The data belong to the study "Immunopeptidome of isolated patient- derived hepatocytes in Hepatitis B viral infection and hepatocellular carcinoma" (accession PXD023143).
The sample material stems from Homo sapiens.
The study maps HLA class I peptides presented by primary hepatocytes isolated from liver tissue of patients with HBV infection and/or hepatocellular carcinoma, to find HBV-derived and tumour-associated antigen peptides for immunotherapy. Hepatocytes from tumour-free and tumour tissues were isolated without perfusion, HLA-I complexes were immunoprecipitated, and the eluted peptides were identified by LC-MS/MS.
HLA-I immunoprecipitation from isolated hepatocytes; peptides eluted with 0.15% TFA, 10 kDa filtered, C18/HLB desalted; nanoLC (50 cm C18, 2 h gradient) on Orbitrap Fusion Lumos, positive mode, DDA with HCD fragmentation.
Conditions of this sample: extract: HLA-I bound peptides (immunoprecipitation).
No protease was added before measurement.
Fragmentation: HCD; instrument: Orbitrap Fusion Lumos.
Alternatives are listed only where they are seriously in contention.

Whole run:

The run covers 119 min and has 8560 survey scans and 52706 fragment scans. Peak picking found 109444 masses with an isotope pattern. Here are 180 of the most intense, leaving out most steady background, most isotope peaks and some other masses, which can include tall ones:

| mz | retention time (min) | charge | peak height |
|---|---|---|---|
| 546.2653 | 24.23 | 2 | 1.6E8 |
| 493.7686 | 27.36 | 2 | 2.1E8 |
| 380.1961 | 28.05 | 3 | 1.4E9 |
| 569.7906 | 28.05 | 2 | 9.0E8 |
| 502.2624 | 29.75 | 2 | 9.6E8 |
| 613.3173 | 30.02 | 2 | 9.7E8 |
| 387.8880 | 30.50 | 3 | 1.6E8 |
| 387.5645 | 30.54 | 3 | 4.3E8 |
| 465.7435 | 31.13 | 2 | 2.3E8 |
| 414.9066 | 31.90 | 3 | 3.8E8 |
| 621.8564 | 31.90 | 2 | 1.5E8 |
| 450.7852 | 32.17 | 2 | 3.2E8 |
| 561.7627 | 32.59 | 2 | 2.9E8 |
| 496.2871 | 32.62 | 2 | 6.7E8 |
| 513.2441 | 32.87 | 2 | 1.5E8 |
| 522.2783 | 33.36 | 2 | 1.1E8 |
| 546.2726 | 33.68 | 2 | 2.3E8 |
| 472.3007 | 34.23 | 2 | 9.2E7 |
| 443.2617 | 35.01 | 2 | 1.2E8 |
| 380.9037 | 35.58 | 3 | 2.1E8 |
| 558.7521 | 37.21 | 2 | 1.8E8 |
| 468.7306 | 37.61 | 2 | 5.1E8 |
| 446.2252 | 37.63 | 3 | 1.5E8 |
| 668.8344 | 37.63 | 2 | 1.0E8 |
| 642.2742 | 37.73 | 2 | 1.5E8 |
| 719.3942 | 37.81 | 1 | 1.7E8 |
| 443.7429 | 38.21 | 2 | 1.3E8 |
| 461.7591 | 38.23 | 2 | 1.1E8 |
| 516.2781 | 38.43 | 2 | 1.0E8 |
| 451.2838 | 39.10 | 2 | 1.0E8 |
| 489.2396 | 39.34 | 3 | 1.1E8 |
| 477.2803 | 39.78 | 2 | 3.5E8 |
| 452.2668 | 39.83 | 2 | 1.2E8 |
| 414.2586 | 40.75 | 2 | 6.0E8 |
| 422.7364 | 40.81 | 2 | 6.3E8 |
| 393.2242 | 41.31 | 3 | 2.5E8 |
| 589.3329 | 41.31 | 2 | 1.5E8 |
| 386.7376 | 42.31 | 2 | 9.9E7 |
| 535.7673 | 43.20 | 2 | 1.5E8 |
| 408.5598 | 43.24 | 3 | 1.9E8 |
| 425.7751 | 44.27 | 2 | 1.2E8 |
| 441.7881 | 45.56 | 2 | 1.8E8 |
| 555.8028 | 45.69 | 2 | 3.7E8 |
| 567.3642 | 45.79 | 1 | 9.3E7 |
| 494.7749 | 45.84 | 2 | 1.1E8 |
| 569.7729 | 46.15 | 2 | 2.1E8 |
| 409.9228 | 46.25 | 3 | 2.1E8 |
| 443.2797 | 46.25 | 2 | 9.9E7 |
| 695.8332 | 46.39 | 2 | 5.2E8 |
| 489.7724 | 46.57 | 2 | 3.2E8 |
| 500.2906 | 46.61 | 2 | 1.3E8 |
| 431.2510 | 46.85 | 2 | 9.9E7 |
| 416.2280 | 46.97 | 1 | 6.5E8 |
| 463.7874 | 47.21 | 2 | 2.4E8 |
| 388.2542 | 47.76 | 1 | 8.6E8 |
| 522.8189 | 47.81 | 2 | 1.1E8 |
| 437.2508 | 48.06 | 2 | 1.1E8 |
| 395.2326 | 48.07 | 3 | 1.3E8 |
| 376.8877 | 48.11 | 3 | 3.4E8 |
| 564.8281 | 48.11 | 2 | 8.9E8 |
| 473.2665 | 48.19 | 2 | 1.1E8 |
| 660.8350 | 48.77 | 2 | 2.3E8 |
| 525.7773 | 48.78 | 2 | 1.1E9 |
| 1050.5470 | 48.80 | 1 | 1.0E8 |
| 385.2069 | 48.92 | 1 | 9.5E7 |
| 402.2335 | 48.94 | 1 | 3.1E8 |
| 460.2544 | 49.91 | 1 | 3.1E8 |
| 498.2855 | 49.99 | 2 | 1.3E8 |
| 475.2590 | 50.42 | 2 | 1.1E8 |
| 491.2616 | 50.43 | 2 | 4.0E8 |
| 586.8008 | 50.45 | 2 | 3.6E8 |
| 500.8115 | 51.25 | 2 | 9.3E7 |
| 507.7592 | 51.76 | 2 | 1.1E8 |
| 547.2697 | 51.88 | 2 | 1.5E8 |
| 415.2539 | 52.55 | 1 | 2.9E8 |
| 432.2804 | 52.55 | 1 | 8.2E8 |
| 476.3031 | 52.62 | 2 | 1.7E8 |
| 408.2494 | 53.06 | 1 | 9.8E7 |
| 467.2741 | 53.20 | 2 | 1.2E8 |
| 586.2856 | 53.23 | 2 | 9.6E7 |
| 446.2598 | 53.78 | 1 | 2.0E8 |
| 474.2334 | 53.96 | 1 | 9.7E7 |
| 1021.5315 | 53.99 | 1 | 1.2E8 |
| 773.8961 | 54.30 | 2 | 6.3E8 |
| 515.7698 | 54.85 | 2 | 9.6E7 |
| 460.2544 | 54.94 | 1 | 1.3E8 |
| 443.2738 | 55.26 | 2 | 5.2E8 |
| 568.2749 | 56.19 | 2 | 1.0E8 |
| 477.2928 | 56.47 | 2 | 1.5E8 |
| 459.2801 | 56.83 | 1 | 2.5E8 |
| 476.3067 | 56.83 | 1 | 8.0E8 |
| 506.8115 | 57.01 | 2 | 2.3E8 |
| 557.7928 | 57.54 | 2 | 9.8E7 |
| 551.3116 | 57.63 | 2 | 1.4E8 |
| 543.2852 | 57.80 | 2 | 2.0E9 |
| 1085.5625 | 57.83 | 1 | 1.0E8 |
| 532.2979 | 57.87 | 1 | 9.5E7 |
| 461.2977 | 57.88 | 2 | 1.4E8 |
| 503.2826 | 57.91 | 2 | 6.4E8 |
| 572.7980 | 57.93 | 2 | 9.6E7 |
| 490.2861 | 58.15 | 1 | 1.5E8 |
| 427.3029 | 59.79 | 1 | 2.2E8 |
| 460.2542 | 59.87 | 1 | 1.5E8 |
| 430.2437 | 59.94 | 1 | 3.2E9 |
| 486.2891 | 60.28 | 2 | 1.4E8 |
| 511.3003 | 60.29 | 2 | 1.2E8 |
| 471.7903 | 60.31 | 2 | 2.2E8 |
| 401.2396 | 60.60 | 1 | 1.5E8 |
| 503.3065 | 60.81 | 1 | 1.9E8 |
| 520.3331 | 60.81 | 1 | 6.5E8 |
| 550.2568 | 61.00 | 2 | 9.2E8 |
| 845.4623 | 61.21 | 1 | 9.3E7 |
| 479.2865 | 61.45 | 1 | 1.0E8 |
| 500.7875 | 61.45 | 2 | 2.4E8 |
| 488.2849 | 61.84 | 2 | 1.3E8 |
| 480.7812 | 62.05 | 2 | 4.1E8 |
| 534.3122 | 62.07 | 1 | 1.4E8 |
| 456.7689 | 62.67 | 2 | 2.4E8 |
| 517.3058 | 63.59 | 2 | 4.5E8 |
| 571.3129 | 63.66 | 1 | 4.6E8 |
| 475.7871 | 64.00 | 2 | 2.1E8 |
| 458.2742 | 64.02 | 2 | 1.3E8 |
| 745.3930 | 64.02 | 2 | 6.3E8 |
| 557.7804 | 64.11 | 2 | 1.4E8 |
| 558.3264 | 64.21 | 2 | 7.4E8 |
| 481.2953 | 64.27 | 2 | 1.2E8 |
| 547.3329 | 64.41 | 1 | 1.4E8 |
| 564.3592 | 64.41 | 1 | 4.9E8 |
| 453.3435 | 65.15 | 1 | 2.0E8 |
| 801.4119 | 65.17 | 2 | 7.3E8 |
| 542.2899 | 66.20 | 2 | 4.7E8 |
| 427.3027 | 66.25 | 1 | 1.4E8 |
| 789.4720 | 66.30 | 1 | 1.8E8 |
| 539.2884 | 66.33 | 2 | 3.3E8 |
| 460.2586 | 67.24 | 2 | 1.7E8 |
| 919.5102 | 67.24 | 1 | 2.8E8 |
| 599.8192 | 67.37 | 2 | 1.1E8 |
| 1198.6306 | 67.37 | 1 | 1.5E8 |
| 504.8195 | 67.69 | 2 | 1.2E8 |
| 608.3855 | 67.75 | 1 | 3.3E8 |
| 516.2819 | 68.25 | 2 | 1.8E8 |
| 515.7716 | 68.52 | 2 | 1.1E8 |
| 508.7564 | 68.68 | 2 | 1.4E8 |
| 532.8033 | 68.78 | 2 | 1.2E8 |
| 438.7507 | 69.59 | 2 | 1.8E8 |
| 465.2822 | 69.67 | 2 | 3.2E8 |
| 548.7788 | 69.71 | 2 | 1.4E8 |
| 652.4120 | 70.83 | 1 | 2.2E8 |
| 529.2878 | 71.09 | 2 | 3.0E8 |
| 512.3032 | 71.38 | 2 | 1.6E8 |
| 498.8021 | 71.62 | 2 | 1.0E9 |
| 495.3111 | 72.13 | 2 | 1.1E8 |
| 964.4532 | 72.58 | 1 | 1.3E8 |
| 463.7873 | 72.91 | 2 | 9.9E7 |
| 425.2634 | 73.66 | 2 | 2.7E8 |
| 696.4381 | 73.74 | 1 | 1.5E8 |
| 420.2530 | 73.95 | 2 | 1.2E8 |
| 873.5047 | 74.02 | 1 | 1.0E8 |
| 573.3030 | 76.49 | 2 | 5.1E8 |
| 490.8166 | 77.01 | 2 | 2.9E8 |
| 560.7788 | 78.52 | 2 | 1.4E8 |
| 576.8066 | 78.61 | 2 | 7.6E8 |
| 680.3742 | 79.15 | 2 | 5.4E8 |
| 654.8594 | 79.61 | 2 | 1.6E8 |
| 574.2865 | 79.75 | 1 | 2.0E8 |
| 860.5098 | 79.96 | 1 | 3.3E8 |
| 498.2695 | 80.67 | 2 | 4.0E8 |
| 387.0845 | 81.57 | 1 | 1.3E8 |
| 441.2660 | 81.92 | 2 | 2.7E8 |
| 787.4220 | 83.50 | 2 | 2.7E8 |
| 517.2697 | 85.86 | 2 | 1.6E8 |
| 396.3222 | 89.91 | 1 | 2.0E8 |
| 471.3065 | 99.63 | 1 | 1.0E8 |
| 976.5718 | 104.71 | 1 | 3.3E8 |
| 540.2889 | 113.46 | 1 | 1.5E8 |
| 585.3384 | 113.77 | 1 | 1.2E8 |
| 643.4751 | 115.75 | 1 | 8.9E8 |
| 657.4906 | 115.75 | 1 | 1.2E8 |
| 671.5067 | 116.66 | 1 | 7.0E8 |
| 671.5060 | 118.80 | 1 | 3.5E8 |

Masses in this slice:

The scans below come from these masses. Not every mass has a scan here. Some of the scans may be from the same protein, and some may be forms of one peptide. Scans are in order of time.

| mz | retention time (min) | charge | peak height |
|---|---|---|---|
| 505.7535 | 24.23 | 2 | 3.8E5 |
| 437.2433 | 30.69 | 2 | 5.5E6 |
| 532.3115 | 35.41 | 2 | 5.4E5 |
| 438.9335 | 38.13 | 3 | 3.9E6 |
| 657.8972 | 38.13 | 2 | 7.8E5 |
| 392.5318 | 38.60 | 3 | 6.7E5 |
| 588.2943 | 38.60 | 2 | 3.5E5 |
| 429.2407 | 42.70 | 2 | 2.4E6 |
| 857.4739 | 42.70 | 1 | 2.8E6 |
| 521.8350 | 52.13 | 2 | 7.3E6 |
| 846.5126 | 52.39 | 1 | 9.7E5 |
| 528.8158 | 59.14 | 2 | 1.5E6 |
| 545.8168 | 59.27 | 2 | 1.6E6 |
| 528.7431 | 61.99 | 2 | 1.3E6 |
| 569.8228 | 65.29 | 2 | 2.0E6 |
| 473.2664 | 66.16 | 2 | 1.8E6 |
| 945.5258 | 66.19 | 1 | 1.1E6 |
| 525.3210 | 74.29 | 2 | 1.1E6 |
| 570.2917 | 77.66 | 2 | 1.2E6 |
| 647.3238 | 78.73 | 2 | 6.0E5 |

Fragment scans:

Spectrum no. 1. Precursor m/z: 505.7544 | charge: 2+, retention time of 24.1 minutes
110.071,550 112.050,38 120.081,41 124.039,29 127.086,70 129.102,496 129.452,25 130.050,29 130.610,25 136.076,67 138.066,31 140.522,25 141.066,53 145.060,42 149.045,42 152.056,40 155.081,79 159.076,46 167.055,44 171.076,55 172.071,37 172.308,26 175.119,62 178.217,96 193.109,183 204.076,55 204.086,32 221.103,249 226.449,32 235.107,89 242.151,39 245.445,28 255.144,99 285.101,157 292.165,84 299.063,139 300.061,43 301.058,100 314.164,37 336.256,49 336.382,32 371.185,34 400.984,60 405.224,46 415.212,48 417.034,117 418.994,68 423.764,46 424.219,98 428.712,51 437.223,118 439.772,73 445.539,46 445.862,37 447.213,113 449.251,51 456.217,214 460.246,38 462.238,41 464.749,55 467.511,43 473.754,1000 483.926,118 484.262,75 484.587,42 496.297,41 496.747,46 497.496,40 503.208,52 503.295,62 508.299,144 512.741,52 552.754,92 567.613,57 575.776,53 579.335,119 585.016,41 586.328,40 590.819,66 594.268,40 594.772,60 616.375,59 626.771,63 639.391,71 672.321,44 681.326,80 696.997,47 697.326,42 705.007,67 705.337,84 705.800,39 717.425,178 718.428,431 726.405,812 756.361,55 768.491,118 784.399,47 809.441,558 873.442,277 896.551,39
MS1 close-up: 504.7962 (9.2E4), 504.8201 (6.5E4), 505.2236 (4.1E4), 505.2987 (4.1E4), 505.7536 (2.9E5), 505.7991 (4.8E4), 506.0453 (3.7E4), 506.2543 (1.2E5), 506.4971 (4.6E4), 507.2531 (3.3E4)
Possible identities:
1. HM(+15.99)FAPRHV (99%)
Interpreted peaks:
- y(2), 255.144
- y(4), 508.299
- y(5), 579.335
- y(6), 726.405
- y(7), 873.442
- y(7)++, 437.223
- b(2), 285.101
- b(4), 503.208
- b(6), 756.361
- b(7)++, 447.213
- y(7)-CH4SO, 809.441
- y(7)-CH4SO++, 405.224
- y(7)-NH3++, 428.712
- b(2)-CH4SO, 221.103
- parent-CH4SO++, 473.754
- parent-H2O++, 496.747
- imm H, 110.071
- imm F, 120.081

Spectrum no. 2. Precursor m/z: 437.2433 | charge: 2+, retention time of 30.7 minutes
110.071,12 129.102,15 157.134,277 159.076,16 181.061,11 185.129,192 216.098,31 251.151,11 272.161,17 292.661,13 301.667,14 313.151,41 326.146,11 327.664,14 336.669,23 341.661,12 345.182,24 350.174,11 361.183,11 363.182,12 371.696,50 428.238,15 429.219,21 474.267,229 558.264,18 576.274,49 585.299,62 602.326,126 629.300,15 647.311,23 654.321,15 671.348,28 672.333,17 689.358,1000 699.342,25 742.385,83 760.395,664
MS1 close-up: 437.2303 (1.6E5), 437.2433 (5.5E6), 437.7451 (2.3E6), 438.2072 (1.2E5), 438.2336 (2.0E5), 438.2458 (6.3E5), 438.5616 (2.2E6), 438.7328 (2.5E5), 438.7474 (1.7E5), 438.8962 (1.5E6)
Possible identities:
1. IASQGREL (99%)
Interpreted peaks:
- y(4), 474.267
- y(5), 602.326
- y(5)++, 301.667
- y(6), 689.358
- y(6)++, 345.182
- y(7), 760.395
- b(2), 185.129
- b(3), 272.161
- b(7), 742.385
- b(7)++, 371.696
- y(5)-NH3, 585.299
- y(5)-H2O++, 292.661
- y(6)-H2O, 671.348
- y(6)-NH3, 672.333
- y(6)-NH3++, 336.669
- b(7)-NH3++, 363.182
- a(2), 157.134
- parent-H2O++, 428.238
- internal AS, 159.076
- internal SQ, 216.098
- internal SQGR, 429.219

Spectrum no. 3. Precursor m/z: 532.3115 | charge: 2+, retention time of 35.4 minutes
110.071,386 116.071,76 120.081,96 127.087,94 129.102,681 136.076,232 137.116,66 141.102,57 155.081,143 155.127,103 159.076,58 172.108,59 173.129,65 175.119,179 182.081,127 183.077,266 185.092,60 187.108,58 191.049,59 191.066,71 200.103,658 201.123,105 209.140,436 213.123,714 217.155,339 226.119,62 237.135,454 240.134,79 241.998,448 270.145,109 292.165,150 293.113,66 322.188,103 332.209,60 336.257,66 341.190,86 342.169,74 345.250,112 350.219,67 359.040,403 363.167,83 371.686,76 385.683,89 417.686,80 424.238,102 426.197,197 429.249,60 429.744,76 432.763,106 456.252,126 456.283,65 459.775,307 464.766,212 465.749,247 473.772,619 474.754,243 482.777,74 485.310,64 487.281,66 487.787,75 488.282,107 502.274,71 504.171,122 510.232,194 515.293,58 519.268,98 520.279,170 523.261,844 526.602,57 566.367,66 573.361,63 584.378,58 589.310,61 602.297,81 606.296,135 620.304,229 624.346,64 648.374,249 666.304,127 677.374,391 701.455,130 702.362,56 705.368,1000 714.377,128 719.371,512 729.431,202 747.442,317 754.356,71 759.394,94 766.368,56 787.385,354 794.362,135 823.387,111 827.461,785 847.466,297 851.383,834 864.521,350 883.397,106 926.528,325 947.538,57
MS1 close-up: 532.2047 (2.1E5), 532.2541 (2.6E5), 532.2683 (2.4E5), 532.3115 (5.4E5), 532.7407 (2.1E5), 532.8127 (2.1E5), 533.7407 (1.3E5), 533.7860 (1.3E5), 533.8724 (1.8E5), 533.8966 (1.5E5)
Possible identities:
1. AQYKEVKVV (99%)
Interpreted peaks:
- y(2), 217.155
- y(3), 345.250
- y(5), 573.361
- y(6), 701.455
- y(7), 864.521
- y(7)++, 432.763
- b(2), 200.103
- b(3), 363.167
- b(5), 620.304
- b(6), 719.371
- b(7), 847.466
- b(7)++, 424.238
- b(8)++, 473.772
- y(8)-H2O++, 487.787
- y(8)-NH3++, 488.282
- b(2)-NH3, 183.077
- b(5)-H2O, 602.297
- b(8)-H2O++, 464.766
- a(2), 172.108
- internal EVKV, 456.283
- internal KEVK, 485.310
- internal YKEV, 520.279
- imm Y, 136.076

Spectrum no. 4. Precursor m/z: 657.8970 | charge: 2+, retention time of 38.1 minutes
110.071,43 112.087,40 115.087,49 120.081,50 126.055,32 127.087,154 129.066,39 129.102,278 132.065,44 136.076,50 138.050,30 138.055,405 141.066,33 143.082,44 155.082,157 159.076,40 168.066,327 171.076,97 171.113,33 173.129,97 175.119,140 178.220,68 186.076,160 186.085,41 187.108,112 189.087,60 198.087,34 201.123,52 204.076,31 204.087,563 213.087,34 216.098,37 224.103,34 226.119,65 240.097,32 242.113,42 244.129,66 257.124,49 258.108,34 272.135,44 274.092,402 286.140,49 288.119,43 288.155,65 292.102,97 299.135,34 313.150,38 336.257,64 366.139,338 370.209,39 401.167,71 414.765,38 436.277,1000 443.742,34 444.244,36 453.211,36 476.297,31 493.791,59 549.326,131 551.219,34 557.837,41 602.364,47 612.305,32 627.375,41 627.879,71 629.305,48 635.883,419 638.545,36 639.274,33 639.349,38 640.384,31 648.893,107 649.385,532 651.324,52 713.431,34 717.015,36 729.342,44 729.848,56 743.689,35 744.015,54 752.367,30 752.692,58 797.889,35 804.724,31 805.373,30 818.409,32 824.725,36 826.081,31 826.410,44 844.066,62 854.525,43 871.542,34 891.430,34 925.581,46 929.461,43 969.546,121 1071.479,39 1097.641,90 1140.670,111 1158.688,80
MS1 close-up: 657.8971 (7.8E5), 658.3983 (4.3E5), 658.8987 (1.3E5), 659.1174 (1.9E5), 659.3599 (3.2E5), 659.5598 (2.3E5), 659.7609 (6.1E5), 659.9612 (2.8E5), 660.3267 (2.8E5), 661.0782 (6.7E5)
Possible identities:
1. TVKDLRLVTNR (99%)
Interpreted peaks:
- y(1), 175.119
- y(5), 602.364
- y(7), 871.542
- y(7)++, 436.277
- y(8)++, 493.791
- y(9)++, 557.837
- b(2), 201.123
- b(4), 444.244
- b(6), 713.431
- b(8), 925.581
- b(10), 1140.670
- y(2)-NH3, 272.135
- y(7)-NH3, 854.525
- y(8)-NH3, 969.546
- y(9)-NH3, 1097.641
- y(9)-NH3++, 549.326
- a(2), 173.129
- parent-H2O++, 648.893
- parent-NH3++, 649.385
- imm R-NH3, 112.087

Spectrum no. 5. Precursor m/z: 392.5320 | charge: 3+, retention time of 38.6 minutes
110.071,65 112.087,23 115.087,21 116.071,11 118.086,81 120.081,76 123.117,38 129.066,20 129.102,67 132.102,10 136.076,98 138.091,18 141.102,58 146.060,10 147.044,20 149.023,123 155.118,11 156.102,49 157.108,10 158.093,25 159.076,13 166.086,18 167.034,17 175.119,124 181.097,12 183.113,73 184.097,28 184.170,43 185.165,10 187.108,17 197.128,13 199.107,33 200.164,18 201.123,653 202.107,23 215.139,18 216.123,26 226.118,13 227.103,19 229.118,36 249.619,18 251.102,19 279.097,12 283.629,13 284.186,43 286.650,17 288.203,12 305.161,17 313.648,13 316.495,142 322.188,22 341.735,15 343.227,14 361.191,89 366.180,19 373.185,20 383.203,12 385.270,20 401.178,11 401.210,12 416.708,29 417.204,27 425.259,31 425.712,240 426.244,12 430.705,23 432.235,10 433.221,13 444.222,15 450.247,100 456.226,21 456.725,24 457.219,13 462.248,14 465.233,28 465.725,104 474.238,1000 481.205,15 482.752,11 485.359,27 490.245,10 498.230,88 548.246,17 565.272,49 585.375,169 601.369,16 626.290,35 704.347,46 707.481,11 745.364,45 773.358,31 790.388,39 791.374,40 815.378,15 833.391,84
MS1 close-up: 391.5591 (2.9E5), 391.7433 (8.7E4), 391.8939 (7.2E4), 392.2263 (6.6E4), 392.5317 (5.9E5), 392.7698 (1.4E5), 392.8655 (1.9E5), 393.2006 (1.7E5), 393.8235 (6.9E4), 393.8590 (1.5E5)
Possible identities:
1. DLPERDQFR (99%)
Interpreted peaks:
- y(1), 175.119
- y(2), 322.188
- y(3), 450.247
- y(4), 565.272
- y(5)++, 361.191
- y(6)++, 425.712
- y(7)++, 474.238
- y(7)+++, 316.495
- b(2), 229.118
- y(1)-H2O, 157.108
- y(1)-NH3, 158.093
- y(2)-NH3, 305.161
- y(3)-H2O, 432.235
- y(3)-NH3, 433.221
- y(4)-NH3, 548.246
- y(5)-NH3, 704.347
- y(6)-NH3, 833.391
- y(6)-H2O++, 416.708
- y(7)-H2O++, 465.233
- y(7)-NH3++, 465.725
- a(2), 201.123
- internal PE-CO, 199.107
- internal PE, 227.103
- internal PER, 383.203
- internal ERD, 401.178
- internal PERD, 498.230
- internal PERDQ, 626.290
- internal PERDQF, 773.358
- imm R-NH3, 112.087
- imm F, 120.081

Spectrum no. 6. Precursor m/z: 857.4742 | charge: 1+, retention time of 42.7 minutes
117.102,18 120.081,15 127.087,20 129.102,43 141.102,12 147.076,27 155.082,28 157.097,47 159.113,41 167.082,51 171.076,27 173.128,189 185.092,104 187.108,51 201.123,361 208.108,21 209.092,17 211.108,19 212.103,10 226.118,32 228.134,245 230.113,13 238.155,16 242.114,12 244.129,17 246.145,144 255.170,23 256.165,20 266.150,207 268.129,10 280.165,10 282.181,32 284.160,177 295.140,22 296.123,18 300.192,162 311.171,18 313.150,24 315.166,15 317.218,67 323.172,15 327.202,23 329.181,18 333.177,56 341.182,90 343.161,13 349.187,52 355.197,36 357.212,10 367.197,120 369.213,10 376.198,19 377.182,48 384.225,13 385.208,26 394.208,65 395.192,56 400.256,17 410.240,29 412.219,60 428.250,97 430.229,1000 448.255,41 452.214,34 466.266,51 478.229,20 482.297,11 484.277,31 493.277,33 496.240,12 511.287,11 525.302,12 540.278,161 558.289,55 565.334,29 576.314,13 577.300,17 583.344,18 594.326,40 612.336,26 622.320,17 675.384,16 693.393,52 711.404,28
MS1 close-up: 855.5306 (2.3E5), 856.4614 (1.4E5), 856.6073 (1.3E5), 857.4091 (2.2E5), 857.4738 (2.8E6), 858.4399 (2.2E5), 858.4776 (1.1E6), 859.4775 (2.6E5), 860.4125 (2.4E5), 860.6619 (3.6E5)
Possible identities:
1. TVVQPSVGA (99%)
Interpreted peaks:
- y(2), 147.076
- y(3), 246.145
- y(4), 333.177
- y(5), 430.229
- y(6), 558.289
- b(2), 201.123
- b(3), 300.192
- b(4), 428.250
- b(5), 525.302
- b(6), 612.336
- b(7), 711.404
- y(3)-H2O, 228.134
- y(4)-H2O, 315.166
- y(5)-H2O, 412.219
- y(6)-H2O, 540.278
- b(4)-H2O, 410.240
- b(6)-H2O, 594.326
- b(7)-H2O, 693.393
- a(2), 173.128
- a(4), 400.256
- internal VG-CO, 129.102
- internal VG, 157.097
- internal SV-CO, 159.113
- internal PS-H2O, 167.082
- internal PS, 185.092
- internal SV, 187.108
- internal QP, 226.118
- internal SVG, 244.129
- internal PSV-H2O, 266.150
- internal PSV, 284.160
- internal QPS-H2O, 295.140
- internal QPS, 313.150
- internal VVQ, 327.202
- internal PSVG, 341.182

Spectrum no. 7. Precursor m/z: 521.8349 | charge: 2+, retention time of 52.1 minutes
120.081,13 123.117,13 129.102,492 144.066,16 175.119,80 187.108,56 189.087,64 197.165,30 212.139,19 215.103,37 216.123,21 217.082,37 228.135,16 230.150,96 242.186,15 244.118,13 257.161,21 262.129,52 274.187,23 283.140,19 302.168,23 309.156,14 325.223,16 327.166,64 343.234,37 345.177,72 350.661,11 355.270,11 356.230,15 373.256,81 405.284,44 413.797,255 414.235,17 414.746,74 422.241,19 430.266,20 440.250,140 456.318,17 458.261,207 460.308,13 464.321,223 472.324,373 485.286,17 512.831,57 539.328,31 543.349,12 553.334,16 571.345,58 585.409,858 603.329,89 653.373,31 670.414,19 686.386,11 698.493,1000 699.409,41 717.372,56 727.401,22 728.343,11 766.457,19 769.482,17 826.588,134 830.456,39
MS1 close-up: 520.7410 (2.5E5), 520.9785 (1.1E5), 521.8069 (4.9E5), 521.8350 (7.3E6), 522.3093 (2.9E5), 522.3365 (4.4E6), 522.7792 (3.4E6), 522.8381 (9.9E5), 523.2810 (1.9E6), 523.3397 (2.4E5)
Possible identities:
1. DTKLIVVVR (99%)
Interpreted peaks:
- y(1), 175.119
- y(2), 274.187
- y(3), 373.256
- y(4), 472.324
- y(5), 585.409
- y(6), 698.493
- y(7), 826.588
- y(7)++, 413.797
- y(8)++, 464.321
- b(2), 217.082
- b(3), 345.177
- b(4), 458.261
- b(5), 571.345
- b(6), 670.414
- b(7), 769.482
- y(2)-NH3, 257.161
- y(3)-NH3, 356.230
- y(7)-NH3++, 405.284
- b(3)-H2O, 327.166
- b(4)-H2O, 440.250
- b(5)-H2O, 553.334
- a(2), 189.087
- a(4), 430.266
- a(5), 543.349
- parent-H2O++, 512.831
- internal TK-H2O, 212.139
- internal TK, 230.150
- internal KL, 242.186
- internal TKL-H2O, 325.223
- internal TKL, 343.234
- internal KLI, 355.270
- internal TKLI, 456.318

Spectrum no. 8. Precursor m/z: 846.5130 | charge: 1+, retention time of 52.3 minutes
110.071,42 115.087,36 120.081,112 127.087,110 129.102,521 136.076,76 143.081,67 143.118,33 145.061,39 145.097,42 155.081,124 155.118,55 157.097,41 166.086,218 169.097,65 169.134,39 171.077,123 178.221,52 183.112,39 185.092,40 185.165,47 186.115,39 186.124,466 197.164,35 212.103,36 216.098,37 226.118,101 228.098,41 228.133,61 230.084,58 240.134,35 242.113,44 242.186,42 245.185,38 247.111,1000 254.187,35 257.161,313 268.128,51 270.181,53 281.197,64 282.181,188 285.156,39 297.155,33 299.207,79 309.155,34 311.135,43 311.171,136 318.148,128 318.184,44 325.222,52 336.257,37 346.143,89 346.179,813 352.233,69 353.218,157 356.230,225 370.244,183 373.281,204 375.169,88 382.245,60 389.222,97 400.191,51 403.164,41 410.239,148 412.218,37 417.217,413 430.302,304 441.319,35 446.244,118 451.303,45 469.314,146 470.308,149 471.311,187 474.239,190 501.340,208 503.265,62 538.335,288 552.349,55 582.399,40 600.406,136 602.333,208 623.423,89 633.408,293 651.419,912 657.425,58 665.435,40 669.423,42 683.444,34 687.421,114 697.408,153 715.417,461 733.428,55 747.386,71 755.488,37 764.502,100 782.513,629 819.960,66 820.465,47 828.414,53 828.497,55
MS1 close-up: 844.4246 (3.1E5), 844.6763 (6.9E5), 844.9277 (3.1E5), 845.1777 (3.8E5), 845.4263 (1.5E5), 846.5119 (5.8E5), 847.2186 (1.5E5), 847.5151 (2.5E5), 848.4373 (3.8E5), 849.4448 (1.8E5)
Possible identities:
1. VM(+15.99)VAGKLI (99%)
Interpreted peaks:
- y(2), 245.185
- y(3), 373.281
- y(4), 430.302
- y(5), 501.340
- y(6), 600.406
- b(2), 247.111
- b(3), 346.179
- b(4), 417.217
- b(5), 474.239
- b(6), 602.333
- b(7), 715.417
- y(7)-CH4SO, 683.444
- b(2)-CH4SO, 183.112
- b(3)-CH4SO, 282.181
- b(4)-CH4SO, 353.218
- b(5)-CH4SO, 410.239
- b(6)-CH4SO, 538.335
- b(7)-CH4SO, 651.419
- b(7)-H2O, 697.408
- a(3), 318.184
- a(4), 389.222
- a(5), 446.244
- a(7), 687.421
- parent-CH4SO, 782.513
- parent-H2O, 828.497
- internal VAG, 228.133
- internal AGK, 257.161
- internal GKL, 299.207
- internal M(+15.99)VA, 318.148
- internal VAGK, 356.230
- internal AGKL, 370.244
- internal M(+15.99)VAG, 375.169

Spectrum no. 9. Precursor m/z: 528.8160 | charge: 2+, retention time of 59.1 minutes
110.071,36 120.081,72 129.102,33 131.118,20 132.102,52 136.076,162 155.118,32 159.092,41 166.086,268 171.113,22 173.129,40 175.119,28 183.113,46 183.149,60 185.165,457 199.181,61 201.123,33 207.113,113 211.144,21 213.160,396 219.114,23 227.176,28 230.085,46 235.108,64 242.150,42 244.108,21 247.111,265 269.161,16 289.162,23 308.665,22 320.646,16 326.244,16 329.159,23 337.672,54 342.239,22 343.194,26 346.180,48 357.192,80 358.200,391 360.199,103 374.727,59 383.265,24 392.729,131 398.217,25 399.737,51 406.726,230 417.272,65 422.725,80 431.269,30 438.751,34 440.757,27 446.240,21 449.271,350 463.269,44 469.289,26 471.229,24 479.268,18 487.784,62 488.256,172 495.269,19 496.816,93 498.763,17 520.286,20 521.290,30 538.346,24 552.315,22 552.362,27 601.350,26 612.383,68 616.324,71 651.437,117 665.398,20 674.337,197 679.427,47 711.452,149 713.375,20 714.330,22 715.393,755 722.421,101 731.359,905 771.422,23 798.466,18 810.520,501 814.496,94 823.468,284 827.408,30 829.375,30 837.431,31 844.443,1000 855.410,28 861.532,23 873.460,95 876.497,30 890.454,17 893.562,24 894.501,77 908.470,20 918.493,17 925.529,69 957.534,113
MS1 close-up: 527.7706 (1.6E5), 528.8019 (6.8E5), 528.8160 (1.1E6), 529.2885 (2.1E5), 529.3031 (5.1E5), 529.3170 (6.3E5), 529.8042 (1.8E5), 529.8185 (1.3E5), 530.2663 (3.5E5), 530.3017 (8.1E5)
Possible identities:
1. VM(+15.99)VVRNPII (99%)
Interpreted peaks:
- y(1), 132.102
- y(3), 342.239
- y(5), 612.383
- y(6), 711.452
- y(7), 810.520
- b(2), 247.111
- b(3), 346.180
- b(5), 601.350
- b(6), 715.393
- b(6)++, 358.200
- b(7)++, 406.726
- b(8), 925.529
- b(8)++, 463.269
- y(2)-H2O, 227.176
- y(8)-CH4SO, 893.562
- b(2)-CH4SO, 183.113
- b(7)-NH3++, 398.217
- b(8)-CH4SO, 861.532
- a(2), 219.114
- parent-CH4SO++, 496.816
- internal VVRN, 469.289
Further peaks fit a co-eluting peptide: VLLGWQANR (2+, m/z 528.80): y(1) 175.119, b(2) 213.160, y(2) 289.162, b(3) 326.244, y(3) 360.199, b(4) 383.265, y(4) 488.256, y(5) 674.337, y(6) 731.359, y(7) 844.443

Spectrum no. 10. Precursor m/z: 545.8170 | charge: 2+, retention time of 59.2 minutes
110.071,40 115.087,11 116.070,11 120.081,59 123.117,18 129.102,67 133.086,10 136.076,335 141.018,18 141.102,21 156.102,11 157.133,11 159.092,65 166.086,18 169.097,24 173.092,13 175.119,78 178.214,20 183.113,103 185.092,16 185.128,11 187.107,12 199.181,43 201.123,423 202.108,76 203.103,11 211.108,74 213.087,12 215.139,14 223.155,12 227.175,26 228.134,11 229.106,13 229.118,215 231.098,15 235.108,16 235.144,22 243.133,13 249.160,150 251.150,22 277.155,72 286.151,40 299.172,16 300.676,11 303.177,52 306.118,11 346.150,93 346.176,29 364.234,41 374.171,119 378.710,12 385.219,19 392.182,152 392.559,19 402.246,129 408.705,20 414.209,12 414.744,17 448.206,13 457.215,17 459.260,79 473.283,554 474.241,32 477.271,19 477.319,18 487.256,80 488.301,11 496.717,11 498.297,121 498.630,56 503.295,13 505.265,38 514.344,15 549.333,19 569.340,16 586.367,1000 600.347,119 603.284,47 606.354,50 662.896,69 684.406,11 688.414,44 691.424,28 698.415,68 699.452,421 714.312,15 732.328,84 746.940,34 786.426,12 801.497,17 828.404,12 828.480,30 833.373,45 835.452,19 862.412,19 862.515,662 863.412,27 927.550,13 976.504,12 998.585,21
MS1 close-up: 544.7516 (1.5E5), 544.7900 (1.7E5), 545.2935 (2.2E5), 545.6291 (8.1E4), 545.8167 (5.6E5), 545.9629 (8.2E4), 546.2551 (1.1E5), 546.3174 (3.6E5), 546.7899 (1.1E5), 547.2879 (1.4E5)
Possible identities:
1. EVYIIAVQR (99%)
Interpreted peaks:
- y(1), 175.119
- y(2), 303.177
- y(3), 402.246
- y(4), 473.283
- y(5), 586.367
- y(6), 699.452
- y(7), 862.515
- b(2), 229.118
- b(3), 392.182
- b(4), 505.265
- y(2)-NH3, 286.151
- y(3)-NH3, 385.219
- y(5)-NH3, 569.340
- b(2)-H2O, 211.108
- b(3)-H2O, 374.171
- b(4)-H2O, 487.256
- a(2), 201.123
- a(4), 477.271
- internal IA-CO, 157.133
- internal IA, 185.128
- internal II-CO, 199.181
- internal II, 227.175
- internal VQ, 228.134
- internal YI-CO, 249.160
- internal YI, 277.155
- internal AVQ, 299.172
- imm Y, 136.076

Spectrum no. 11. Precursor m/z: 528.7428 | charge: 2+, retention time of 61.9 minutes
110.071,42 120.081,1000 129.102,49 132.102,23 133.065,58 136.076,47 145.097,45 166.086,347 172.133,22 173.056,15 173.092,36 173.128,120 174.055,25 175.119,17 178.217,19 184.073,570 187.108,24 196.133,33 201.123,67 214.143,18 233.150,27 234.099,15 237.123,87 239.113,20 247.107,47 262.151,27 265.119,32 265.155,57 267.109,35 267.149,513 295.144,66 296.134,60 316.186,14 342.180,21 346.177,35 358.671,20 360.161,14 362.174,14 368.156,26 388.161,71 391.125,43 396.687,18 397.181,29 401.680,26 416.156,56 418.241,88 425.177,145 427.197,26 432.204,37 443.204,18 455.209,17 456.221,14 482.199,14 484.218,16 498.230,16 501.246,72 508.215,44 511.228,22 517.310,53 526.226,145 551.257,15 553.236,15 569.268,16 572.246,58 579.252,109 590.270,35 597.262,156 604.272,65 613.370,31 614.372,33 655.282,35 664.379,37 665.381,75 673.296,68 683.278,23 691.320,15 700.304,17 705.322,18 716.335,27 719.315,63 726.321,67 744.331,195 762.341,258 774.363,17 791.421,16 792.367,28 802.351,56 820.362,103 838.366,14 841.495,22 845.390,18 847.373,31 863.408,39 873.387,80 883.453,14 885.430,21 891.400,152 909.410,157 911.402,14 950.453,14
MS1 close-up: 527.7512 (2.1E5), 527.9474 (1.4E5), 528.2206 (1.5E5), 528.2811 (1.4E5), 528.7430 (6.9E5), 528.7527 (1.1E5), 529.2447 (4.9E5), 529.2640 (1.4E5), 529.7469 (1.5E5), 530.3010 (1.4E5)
Possible identities:
1. FFGTHETAF (99%)
Interpreted peaks:
- y(1), 166.086
- y(2), 237.123
- y(5), 604.272
- y(6), 705.322
- y(7), 762.341
- y(8), 909.410
- y(8)++, 455.209
- b(2), 295.144
- b(5), 590.270
- b(6), 719.315
- b(6)++, 360.161
- b(7), 820.362
- b(8), 891.400
- y(7)-H2O, 744.331
- b(7)-H2O, 802.351
- b(7)-H2O++, 401.680
- b(8)-H2O, 873.387
- a(2), 267.149
- a(6), 691.320
- a(7), 792.367
- a(8), 863.408
- internal TA-CO, 145.097
- internal TA, 173.092
- internal TH, 239.113
- internal HE, 267.109
- internal GTH, 296.134
- internal THE, 368.156
- internal GTHE, 425.177
- internal FGTH, 443.204
- imm H, 110.071
- imm F, 120.081

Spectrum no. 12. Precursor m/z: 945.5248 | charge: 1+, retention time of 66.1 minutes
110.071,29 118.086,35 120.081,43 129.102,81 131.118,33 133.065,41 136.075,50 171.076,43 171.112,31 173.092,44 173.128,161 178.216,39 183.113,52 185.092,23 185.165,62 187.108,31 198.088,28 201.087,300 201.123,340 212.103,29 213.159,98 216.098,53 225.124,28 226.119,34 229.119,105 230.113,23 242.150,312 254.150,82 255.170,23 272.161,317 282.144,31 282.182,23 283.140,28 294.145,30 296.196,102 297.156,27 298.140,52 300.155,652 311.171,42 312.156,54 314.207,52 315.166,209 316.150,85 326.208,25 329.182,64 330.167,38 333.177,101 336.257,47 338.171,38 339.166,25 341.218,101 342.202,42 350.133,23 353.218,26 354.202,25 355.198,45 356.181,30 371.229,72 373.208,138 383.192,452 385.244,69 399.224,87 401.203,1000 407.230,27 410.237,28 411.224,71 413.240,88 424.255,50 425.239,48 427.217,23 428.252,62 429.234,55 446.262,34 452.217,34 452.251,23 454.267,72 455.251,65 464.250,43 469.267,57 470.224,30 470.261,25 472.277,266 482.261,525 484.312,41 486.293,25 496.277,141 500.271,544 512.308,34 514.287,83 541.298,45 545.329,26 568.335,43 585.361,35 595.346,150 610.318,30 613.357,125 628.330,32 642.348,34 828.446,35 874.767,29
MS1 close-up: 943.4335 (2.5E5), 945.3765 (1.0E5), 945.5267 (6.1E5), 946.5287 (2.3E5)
Possible identities:
1. TVAEVIQSV (99%)
Interpreted peaks:
- y(1), 118.086
- y(3), 333.177
- y(4), 446.262
- y(5), 545.329
- b(2), 201.123
- b(3), 272.161
- b(4), 401.203
- b(5), 500.271
- b(6), 613.357
- b(8), 828.446
- y(2)-H2O, 187.108
- y(3)-H2O, 315.166
- y(4)-H2O, 428.252
- y(4)-NH3, 429.234
- b(4)-H2O, 383.192
- b(5)-H2O, 482.261
- b(6)-H2O, 595.346
- a(2), 173.128
- a(4), 373.208
- a(5), 472.277
- a(6), 585.361
- internal VA, 171.112
- internal AE-CO, 173.092
- internal VI-CO, 185.165
- internal QS-H2O, 198.088
- internal AE, 201.087
- internal VI, 213.159
- internal QS, 216.098
- internal EV, 229.119
- internal IQ, 242.150
- internal VAE-H2O, 282.144
- internal VAE, 300.155
- internal IQS-H2O, 311.171
- internal IQS, 329.182
- internal VIQ, 341.218
- internal EVI, 342.202
- internal VAEV, 399.224
- internal AEVI, 413.240
- internal EVIQ, 470.261

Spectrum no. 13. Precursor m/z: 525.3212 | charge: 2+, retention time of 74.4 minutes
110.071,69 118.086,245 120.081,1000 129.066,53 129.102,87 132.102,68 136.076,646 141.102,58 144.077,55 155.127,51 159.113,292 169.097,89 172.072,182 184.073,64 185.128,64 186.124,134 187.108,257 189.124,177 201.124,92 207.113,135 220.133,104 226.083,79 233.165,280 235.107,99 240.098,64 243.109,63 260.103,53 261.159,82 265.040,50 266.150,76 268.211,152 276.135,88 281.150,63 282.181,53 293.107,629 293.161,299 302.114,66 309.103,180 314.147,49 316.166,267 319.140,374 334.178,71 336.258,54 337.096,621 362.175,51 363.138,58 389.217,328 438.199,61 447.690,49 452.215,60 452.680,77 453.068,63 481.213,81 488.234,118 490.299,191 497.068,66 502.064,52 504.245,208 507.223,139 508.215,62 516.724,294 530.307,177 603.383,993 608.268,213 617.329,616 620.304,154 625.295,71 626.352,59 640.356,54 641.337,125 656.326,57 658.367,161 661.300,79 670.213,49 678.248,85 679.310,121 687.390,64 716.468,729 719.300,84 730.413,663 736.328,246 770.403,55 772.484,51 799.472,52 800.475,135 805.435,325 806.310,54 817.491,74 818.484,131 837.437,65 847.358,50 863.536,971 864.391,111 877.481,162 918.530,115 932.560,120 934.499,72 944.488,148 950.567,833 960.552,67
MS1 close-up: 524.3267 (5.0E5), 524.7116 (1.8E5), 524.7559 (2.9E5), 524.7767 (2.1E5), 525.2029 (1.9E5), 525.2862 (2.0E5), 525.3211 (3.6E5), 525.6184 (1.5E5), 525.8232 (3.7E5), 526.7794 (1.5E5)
Possible identities:
1. VSFILRTTI (99%)
Interpreted peaks:
- y(1), 132.102
- y(4), 490.299
- y(5), 603.383
- y(6), 716.468
- y(7), 863.536
- y(8), 950.567
- b(2), 187.108
- b(3), 334.178
- b(7), 817.491
- y(8)-H2O, 932.560
- b(2)-H2O, 169.097
- b(3)-H2O, 316.166
- a(2), 159.113
- imm F, 120.081

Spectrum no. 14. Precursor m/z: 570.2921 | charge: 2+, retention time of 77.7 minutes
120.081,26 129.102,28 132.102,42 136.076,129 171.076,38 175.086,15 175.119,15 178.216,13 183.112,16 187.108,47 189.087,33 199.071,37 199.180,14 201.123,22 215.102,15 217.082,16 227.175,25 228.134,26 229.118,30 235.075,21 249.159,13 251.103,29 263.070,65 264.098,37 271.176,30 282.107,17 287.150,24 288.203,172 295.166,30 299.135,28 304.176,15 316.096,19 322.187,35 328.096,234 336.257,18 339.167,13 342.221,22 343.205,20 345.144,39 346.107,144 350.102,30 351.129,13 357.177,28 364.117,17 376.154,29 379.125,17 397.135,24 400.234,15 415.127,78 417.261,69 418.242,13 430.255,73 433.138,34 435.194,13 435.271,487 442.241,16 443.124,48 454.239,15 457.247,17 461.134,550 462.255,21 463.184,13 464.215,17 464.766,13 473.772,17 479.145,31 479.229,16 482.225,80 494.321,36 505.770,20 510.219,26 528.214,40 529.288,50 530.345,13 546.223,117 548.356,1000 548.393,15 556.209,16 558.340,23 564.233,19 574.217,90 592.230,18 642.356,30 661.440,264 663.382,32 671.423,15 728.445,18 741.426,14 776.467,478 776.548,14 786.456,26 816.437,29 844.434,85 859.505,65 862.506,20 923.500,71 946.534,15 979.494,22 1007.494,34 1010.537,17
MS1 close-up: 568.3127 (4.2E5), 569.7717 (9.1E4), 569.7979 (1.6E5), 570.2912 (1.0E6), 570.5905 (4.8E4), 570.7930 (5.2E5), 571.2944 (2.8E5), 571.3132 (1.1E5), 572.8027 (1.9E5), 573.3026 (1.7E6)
Possible identities:
1. ESM(+15.99)DILFRI (99%)
Interpreted peaks:
- y(1), 132.102
- y(2), 288.203
- y(3), 435.271
- y(4), 548.356
- y(5), 661.440
- y(6), 776.467
- y(7), 923.500
- y(7)++, 462.255
- y(8), 1010.537
- y(8)++, 505.770
- b(2), 217.082
- b(3), 364.117
- b(4), 479.145
- b(5), 592.230
- y(2)-NH3, 271.176
- y(3)-H2O, 417.261
- y(3)-NH3, 418.242
- y(4)-H2O, 530.345
- y(7)-CH4SO, 859.505
- y(7)-CH4SO++, 430.255
- y(8)-CH4SO, 946.534
- y(8)-CH4SO++, 473.772
- b(2)-H2O, 199.071
- b(3)-H2O, 346.107
- b(4)-H2O, 461.134
- b(5)-H2O, 574.217
- a(2), 189.087
- a(5), 564.233
- internal IL-CO, 199.180
- internal DI-CO, 201.123
- internal IL, 227.175
- internal DI, 229.118
- internal SM(+15.99), 235.075
- internal M(+15.99)D, 263.070
- internal FR, 304.176
- internal SM(+15.99)D, 350.102
- internal M(+15.99)DI, 376.154
- internal SM(+15.99)DI, 463.184
- imm F, 120.081

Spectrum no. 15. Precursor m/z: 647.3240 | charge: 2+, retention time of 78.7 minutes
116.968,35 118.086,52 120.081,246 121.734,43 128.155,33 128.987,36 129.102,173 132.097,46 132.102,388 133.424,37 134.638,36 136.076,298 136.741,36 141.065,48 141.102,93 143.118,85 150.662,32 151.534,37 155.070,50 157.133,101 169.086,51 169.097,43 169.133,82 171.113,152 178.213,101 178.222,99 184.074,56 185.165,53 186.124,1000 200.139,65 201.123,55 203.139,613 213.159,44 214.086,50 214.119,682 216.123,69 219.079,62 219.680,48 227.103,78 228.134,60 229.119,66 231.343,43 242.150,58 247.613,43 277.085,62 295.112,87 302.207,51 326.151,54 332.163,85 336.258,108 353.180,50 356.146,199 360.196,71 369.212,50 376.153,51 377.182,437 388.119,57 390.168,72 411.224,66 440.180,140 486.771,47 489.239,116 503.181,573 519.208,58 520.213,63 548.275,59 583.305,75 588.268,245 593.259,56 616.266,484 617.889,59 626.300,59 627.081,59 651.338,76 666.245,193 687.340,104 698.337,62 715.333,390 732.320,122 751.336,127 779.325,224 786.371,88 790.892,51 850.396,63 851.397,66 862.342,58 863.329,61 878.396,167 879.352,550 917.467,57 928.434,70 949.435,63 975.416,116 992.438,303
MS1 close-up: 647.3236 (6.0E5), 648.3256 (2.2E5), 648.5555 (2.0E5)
Possible identities:
1. NVYPEEM(+15.99)IVAL (99%)
Interpreted peaks:
- y(1), 132.102
- y(2), 203.139
- y(3), 302.207
- y(8), 917.467
- b(2), 214.119
- b(3), 377.182
- b(6), 732.320
- b(7), 879.352
- b(8), 992.438
- b(8)-NH3, 975.416
- a(2), 186.124
- internal PEE, 356.146
- internal M(+15.99)IV, 360.196
- internal YPE, 390.168
- internal EM(+15.99)IV, 489.239
- internal PEEM(+15.99), 503.181
- internal YPEE, 519.208
- internal PEEM(+15.99)I, 616.266
- internal PEEM(+15.99)IV, 715.333
- imm Y, 136.076

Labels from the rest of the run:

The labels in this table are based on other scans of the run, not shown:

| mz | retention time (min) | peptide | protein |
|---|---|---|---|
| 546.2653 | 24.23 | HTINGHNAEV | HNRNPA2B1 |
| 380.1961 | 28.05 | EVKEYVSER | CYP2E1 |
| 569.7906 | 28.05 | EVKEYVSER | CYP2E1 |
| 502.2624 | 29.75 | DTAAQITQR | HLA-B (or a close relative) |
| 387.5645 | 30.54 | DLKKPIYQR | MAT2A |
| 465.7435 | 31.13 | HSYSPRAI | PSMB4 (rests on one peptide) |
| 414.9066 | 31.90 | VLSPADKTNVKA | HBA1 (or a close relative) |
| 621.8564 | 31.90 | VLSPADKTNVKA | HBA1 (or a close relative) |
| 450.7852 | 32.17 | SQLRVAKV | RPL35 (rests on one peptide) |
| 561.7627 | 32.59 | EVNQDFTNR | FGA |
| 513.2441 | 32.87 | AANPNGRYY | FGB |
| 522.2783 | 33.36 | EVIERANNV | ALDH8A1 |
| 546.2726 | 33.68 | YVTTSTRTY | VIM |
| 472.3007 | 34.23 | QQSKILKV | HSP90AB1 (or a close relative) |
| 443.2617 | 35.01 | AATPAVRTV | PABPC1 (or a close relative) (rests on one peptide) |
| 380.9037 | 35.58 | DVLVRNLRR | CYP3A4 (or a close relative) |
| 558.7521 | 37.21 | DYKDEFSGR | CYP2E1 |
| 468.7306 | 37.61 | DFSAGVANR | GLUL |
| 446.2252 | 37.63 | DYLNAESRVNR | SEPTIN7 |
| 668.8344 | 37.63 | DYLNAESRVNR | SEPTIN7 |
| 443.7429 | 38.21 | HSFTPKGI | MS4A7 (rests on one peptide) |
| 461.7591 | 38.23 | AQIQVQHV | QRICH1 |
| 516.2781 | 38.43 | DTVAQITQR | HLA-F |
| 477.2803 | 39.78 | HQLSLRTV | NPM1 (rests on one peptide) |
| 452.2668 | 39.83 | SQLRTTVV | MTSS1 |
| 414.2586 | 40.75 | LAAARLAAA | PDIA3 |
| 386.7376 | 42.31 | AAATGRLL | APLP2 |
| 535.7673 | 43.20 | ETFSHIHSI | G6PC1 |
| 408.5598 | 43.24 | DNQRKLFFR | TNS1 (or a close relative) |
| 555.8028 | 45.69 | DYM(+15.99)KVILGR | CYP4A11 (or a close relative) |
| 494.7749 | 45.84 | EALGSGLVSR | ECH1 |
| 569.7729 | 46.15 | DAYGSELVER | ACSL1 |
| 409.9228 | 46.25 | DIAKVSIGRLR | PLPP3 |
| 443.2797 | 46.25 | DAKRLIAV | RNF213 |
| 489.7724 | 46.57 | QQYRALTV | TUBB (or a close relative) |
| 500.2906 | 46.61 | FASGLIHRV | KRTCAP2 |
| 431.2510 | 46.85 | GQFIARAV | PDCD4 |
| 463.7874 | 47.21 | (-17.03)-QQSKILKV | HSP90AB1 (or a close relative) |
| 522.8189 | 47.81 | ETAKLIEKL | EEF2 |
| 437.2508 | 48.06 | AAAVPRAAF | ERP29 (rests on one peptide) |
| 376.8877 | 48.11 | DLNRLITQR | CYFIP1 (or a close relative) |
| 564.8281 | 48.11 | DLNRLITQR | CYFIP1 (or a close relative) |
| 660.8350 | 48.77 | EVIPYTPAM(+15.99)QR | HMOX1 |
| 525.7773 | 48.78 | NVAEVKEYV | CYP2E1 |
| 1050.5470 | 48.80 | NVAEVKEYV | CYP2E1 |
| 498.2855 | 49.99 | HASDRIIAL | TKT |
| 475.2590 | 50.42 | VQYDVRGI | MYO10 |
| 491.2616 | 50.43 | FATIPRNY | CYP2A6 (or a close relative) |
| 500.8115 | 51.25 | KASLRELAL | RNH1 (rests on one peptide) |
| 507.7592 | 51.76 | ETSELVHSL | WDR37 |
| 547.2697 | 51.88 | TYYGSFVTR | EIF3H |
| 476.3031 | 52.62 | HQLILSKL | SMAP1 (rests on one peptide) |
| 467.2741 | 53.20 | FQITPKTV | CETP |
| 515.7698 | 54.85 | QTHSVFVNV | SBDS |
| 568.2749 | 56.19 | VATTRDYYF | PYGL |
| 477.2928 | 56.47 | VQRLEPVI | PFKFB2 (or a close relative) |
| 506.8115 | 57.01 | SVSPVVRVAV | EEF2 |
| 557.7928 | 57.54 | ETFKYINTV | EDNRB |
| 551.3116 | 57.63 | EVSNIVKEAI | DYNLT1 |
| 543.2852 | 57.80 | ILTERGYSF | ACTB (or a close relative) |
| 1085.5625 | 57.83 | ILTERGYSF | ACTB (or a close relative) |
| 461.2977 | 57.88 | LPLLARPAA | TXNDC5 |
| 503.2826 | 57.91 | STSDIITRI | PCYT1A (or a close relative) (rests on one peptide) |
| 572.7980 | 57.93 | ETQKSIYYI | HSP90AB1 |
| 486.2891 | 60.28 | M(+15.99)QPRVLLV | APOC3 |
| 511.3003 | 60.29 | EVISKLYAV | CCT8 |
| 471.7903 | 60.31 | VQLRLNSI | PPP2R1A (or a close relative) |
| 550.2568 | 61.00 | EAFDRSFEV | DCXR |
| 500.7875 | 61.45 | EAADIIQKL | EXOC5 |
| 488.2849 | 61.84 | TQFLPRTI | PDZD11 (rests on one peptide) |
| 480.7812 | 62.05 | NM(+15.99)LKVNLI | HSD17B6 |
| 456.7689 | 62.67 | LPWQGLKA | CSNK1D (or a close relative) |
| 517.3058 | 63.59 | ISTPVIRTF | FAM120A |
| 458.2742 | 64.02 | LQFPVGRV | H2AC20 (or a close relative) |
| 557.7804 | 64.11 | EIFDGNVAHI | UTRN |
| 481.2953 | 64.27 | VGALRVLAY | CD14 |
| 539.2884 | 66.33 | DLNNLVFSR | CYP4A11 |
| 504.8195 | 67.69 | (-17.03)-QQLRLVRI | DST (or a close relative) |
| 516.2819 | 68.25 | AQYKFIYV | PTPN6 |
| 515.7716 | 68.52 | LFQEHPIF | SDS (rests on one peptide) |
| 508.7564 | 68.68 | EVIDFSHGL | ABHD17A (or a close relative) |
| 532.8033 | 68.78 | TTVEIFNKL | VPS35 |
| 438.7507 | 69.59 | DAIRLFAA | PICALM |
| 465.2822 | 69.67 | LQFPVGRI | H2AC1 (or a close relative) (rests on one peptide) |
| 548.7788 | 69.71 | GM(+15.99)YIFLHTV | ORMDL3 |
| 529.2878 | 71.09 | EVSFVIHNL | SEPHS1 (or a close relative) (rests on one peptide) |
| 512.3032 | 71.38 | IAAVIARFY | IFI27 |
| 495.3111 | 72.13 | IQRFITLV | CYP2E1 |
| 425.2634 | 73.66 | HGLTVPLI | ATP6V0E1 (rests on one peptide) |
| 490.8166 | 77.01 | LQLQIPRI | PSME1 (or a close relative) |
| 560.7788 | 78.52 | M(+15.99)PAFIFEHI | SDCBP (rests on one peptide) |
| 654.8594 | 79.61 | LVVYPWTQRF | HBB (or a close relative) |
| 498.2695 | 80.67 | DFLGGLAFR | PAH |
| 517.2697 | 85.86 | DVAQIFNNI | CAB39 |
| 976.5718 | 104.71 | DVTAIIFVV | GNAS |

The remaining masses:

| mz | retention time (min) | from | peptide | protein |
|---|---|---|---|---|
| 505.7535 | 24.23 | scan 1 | HM(+15.99)FAPRHV | HEATR5A (or a close relative) |
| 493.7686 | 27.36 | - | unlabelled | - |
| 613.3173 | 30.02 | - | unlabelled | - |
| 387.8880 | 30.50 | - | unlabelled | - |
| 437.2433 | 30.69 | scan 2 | IASQGREL | UFSP2 |
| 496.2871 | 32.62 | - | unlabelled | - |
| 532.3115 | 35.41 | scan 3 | AQYKEVKVV | RPRD2 |
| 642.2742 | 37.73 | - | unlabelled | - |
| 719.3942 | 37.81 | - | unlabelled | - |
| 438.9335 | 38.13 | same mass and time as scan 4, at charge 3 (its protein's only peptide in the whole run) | TVKDLRLVTNR | SART3 (rests on one peptide) |
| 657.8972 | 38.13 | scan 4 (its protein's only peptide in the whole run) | TVKDLRLVTNR | SART3 (rests on one peptide) |
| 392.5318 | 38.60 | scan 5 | DLPERDQFR | IMP3 |
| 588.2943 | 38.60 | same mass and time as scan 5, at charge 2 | DLPERDQFR | IMP3 |
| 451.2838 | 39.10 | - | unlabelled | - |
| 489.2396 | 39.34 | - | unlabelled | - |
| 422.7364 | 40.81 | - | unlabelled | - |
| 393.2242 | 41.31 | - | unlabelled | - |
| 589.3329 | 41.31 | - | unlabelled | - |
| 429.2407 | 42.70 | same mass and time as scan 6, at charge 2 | TVVQPSVGA | AHSG |
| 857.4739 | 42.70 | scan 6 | TVVQPSVGA | AHSG |
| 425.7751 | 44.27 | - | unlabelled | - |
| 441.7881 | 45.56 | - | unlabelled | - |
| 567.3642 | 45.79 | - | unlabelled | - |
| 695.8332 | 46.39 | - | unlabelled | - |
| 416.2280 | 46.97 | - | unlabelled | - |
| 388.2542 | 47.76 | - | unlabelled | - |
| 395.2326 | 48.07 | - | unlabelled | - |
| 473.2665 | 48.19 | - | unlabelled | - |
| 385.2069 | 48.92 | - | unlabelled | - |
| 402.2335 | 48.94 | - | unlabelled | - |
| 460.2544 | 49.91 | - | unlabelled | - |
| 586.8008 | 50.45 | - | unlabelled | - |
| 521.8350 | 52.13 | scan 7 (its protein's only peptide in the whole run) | DTKLIVVVR | HS3ST6 (or a close relative) (rests on one peptide) |
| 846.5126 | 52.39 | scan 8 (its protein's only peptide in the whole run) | VM(+15.99)VAGKLI | SELENOW (rests on one peptide) |
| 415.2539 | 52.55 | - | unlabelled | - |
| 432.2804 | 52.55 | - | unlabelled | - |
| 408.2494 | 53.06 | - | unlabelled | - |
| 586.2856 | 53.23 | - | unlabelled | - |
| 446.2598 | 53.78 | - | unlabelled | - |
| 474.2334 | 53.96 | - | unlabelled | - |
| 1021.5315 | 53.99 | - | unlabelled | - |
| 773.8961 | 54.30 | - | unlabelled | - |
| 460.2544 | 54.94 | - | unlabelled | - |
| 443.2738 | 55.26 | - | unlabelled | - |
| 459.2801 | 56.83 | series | probably an ethoxylated polymer, in a series with steps of C2H4O | - |
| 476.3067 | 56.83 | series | probably an ethoxylated polymer, in a series with steps of C2H4O | - |
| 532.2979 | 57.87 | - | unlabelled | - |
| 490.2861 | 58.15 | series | probably an ethoxylated polymer, in a series with steps of C2H4O | - |
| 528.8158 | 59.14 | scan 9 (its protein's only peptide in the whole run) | VM(+15.99)VVRNPII | CCZ1 (rests on one peptide) |
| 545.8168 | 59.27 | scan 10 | EVYIIAVQR | HEATR5A |
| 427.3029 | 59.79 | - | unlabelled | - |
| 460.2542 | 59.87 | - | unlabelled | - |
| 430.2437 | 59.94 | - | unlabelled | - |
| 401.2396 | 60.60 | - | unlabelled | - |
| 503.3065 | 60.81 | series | probably an ethoxylated polymer, in a series with steps of C2H4O | - |
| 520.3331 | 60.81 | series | probably an ethoxylated polymer, in a series with steps of C2H4O | - |
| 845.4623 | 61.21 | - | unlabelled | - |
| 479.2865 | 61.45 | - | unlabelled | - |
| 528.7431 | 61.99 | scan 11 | FFGTHETAF | PSIP1 (or a close relative) |
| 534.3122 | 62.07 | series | probably an ethoxylated polymer, in a series with steps of C2H4O | - |
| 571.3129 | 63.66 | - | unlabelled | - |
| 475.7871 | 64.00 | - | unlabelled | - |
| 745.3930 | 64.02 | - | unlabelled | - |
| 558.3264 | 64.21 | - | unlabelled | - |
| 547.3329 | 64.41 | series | probably an ethoxylated polymer, in a series with steps of C2H4O | - |
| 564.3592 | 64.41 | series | probably an ethoxylated polymer, in a series with steps of C2H4O | - |
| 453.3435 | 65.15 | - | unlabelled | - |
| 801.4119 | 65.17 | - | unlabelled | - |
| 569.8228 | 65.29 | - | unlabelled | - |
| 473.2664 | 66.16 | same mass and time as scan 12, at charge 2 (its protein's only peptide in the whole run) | TVAEVIQSV | KIF26B (rests on one peptide) |
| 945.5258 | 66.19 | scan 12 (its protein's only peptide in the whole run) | TVAEVIQSV | KIF26B (rests on one peptide) |
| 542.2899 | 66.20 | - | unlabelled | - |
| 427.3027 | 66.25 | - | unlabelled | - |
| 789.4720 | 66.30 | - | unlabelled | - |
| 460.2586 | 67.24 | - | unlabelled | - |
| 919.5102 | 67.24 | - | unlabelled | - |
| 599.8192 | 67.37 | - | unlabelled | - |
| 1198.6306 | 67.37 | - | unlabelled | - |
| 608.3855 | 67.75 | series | probably an ethoxylated polymer, in a series with steps of C2H4O | - |
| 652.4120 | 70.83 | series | probably an ethoxylated polymer, in a series with steps of C2H4O | - |
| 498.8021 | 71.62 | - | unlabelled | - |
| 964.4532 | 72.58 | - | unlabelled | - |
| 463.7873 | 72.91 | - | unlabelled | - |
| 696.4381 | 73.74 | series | probably an ethoxylated polymer, in a series with steps of C2H4O | - |
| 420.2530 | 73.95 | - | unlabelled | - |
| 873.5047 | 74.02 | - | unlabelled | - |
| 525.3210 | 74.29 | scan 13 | VSFILRTTI | HEATR5A |
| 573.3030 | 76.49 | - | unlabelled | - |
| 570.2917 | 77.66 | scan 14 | ESM(+15.99)DILFRI | UFSP2 |
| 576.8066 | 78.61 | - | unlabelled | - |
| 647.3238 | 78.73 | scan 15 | NVYPEEM(+15.99)IVAL | RPRD2 |
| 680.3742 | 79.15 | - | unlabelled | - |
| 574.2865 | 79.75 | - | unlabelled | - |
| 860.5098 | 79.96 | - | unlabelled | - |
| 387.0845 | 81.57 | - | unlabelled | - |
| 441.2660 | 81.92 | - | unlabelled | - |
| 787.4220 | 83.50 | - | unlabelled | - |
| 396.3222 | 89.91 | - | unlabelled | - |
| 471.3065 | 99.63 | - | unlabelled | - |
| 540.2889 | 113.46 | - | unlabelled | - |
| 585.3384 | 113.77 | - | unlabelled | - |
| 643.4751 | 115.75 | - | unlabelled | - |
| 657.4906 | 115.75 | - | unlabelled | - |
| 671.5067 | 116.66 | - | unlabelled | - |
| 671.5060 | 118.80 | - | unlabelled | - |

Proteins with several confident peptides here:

- Scans 1, 10 and 13: 3 peptides of HEAT repeat-containing protein 5A (HEATR5A, Q86XA9). These scans cover residues 355-363, 1053-1060 and 1400-1408 of its 2040 residues. 1 of the peptides could also come from a close relative.
- Scans 2 and 14: 2 peptides of Ufm1-specific protease 2 (UFSP2, Q9NUQ7). These scans cover residues 5-13 and 379-386 of its 469 residues.
- Scans 3 and 15: 2 peptides of Regulation of nuclear pre-mRNA domain-containing protein 2 (RPRD2, Q5VT52). These scans cover residues 131-141 and 280-288 of its 1461 residues.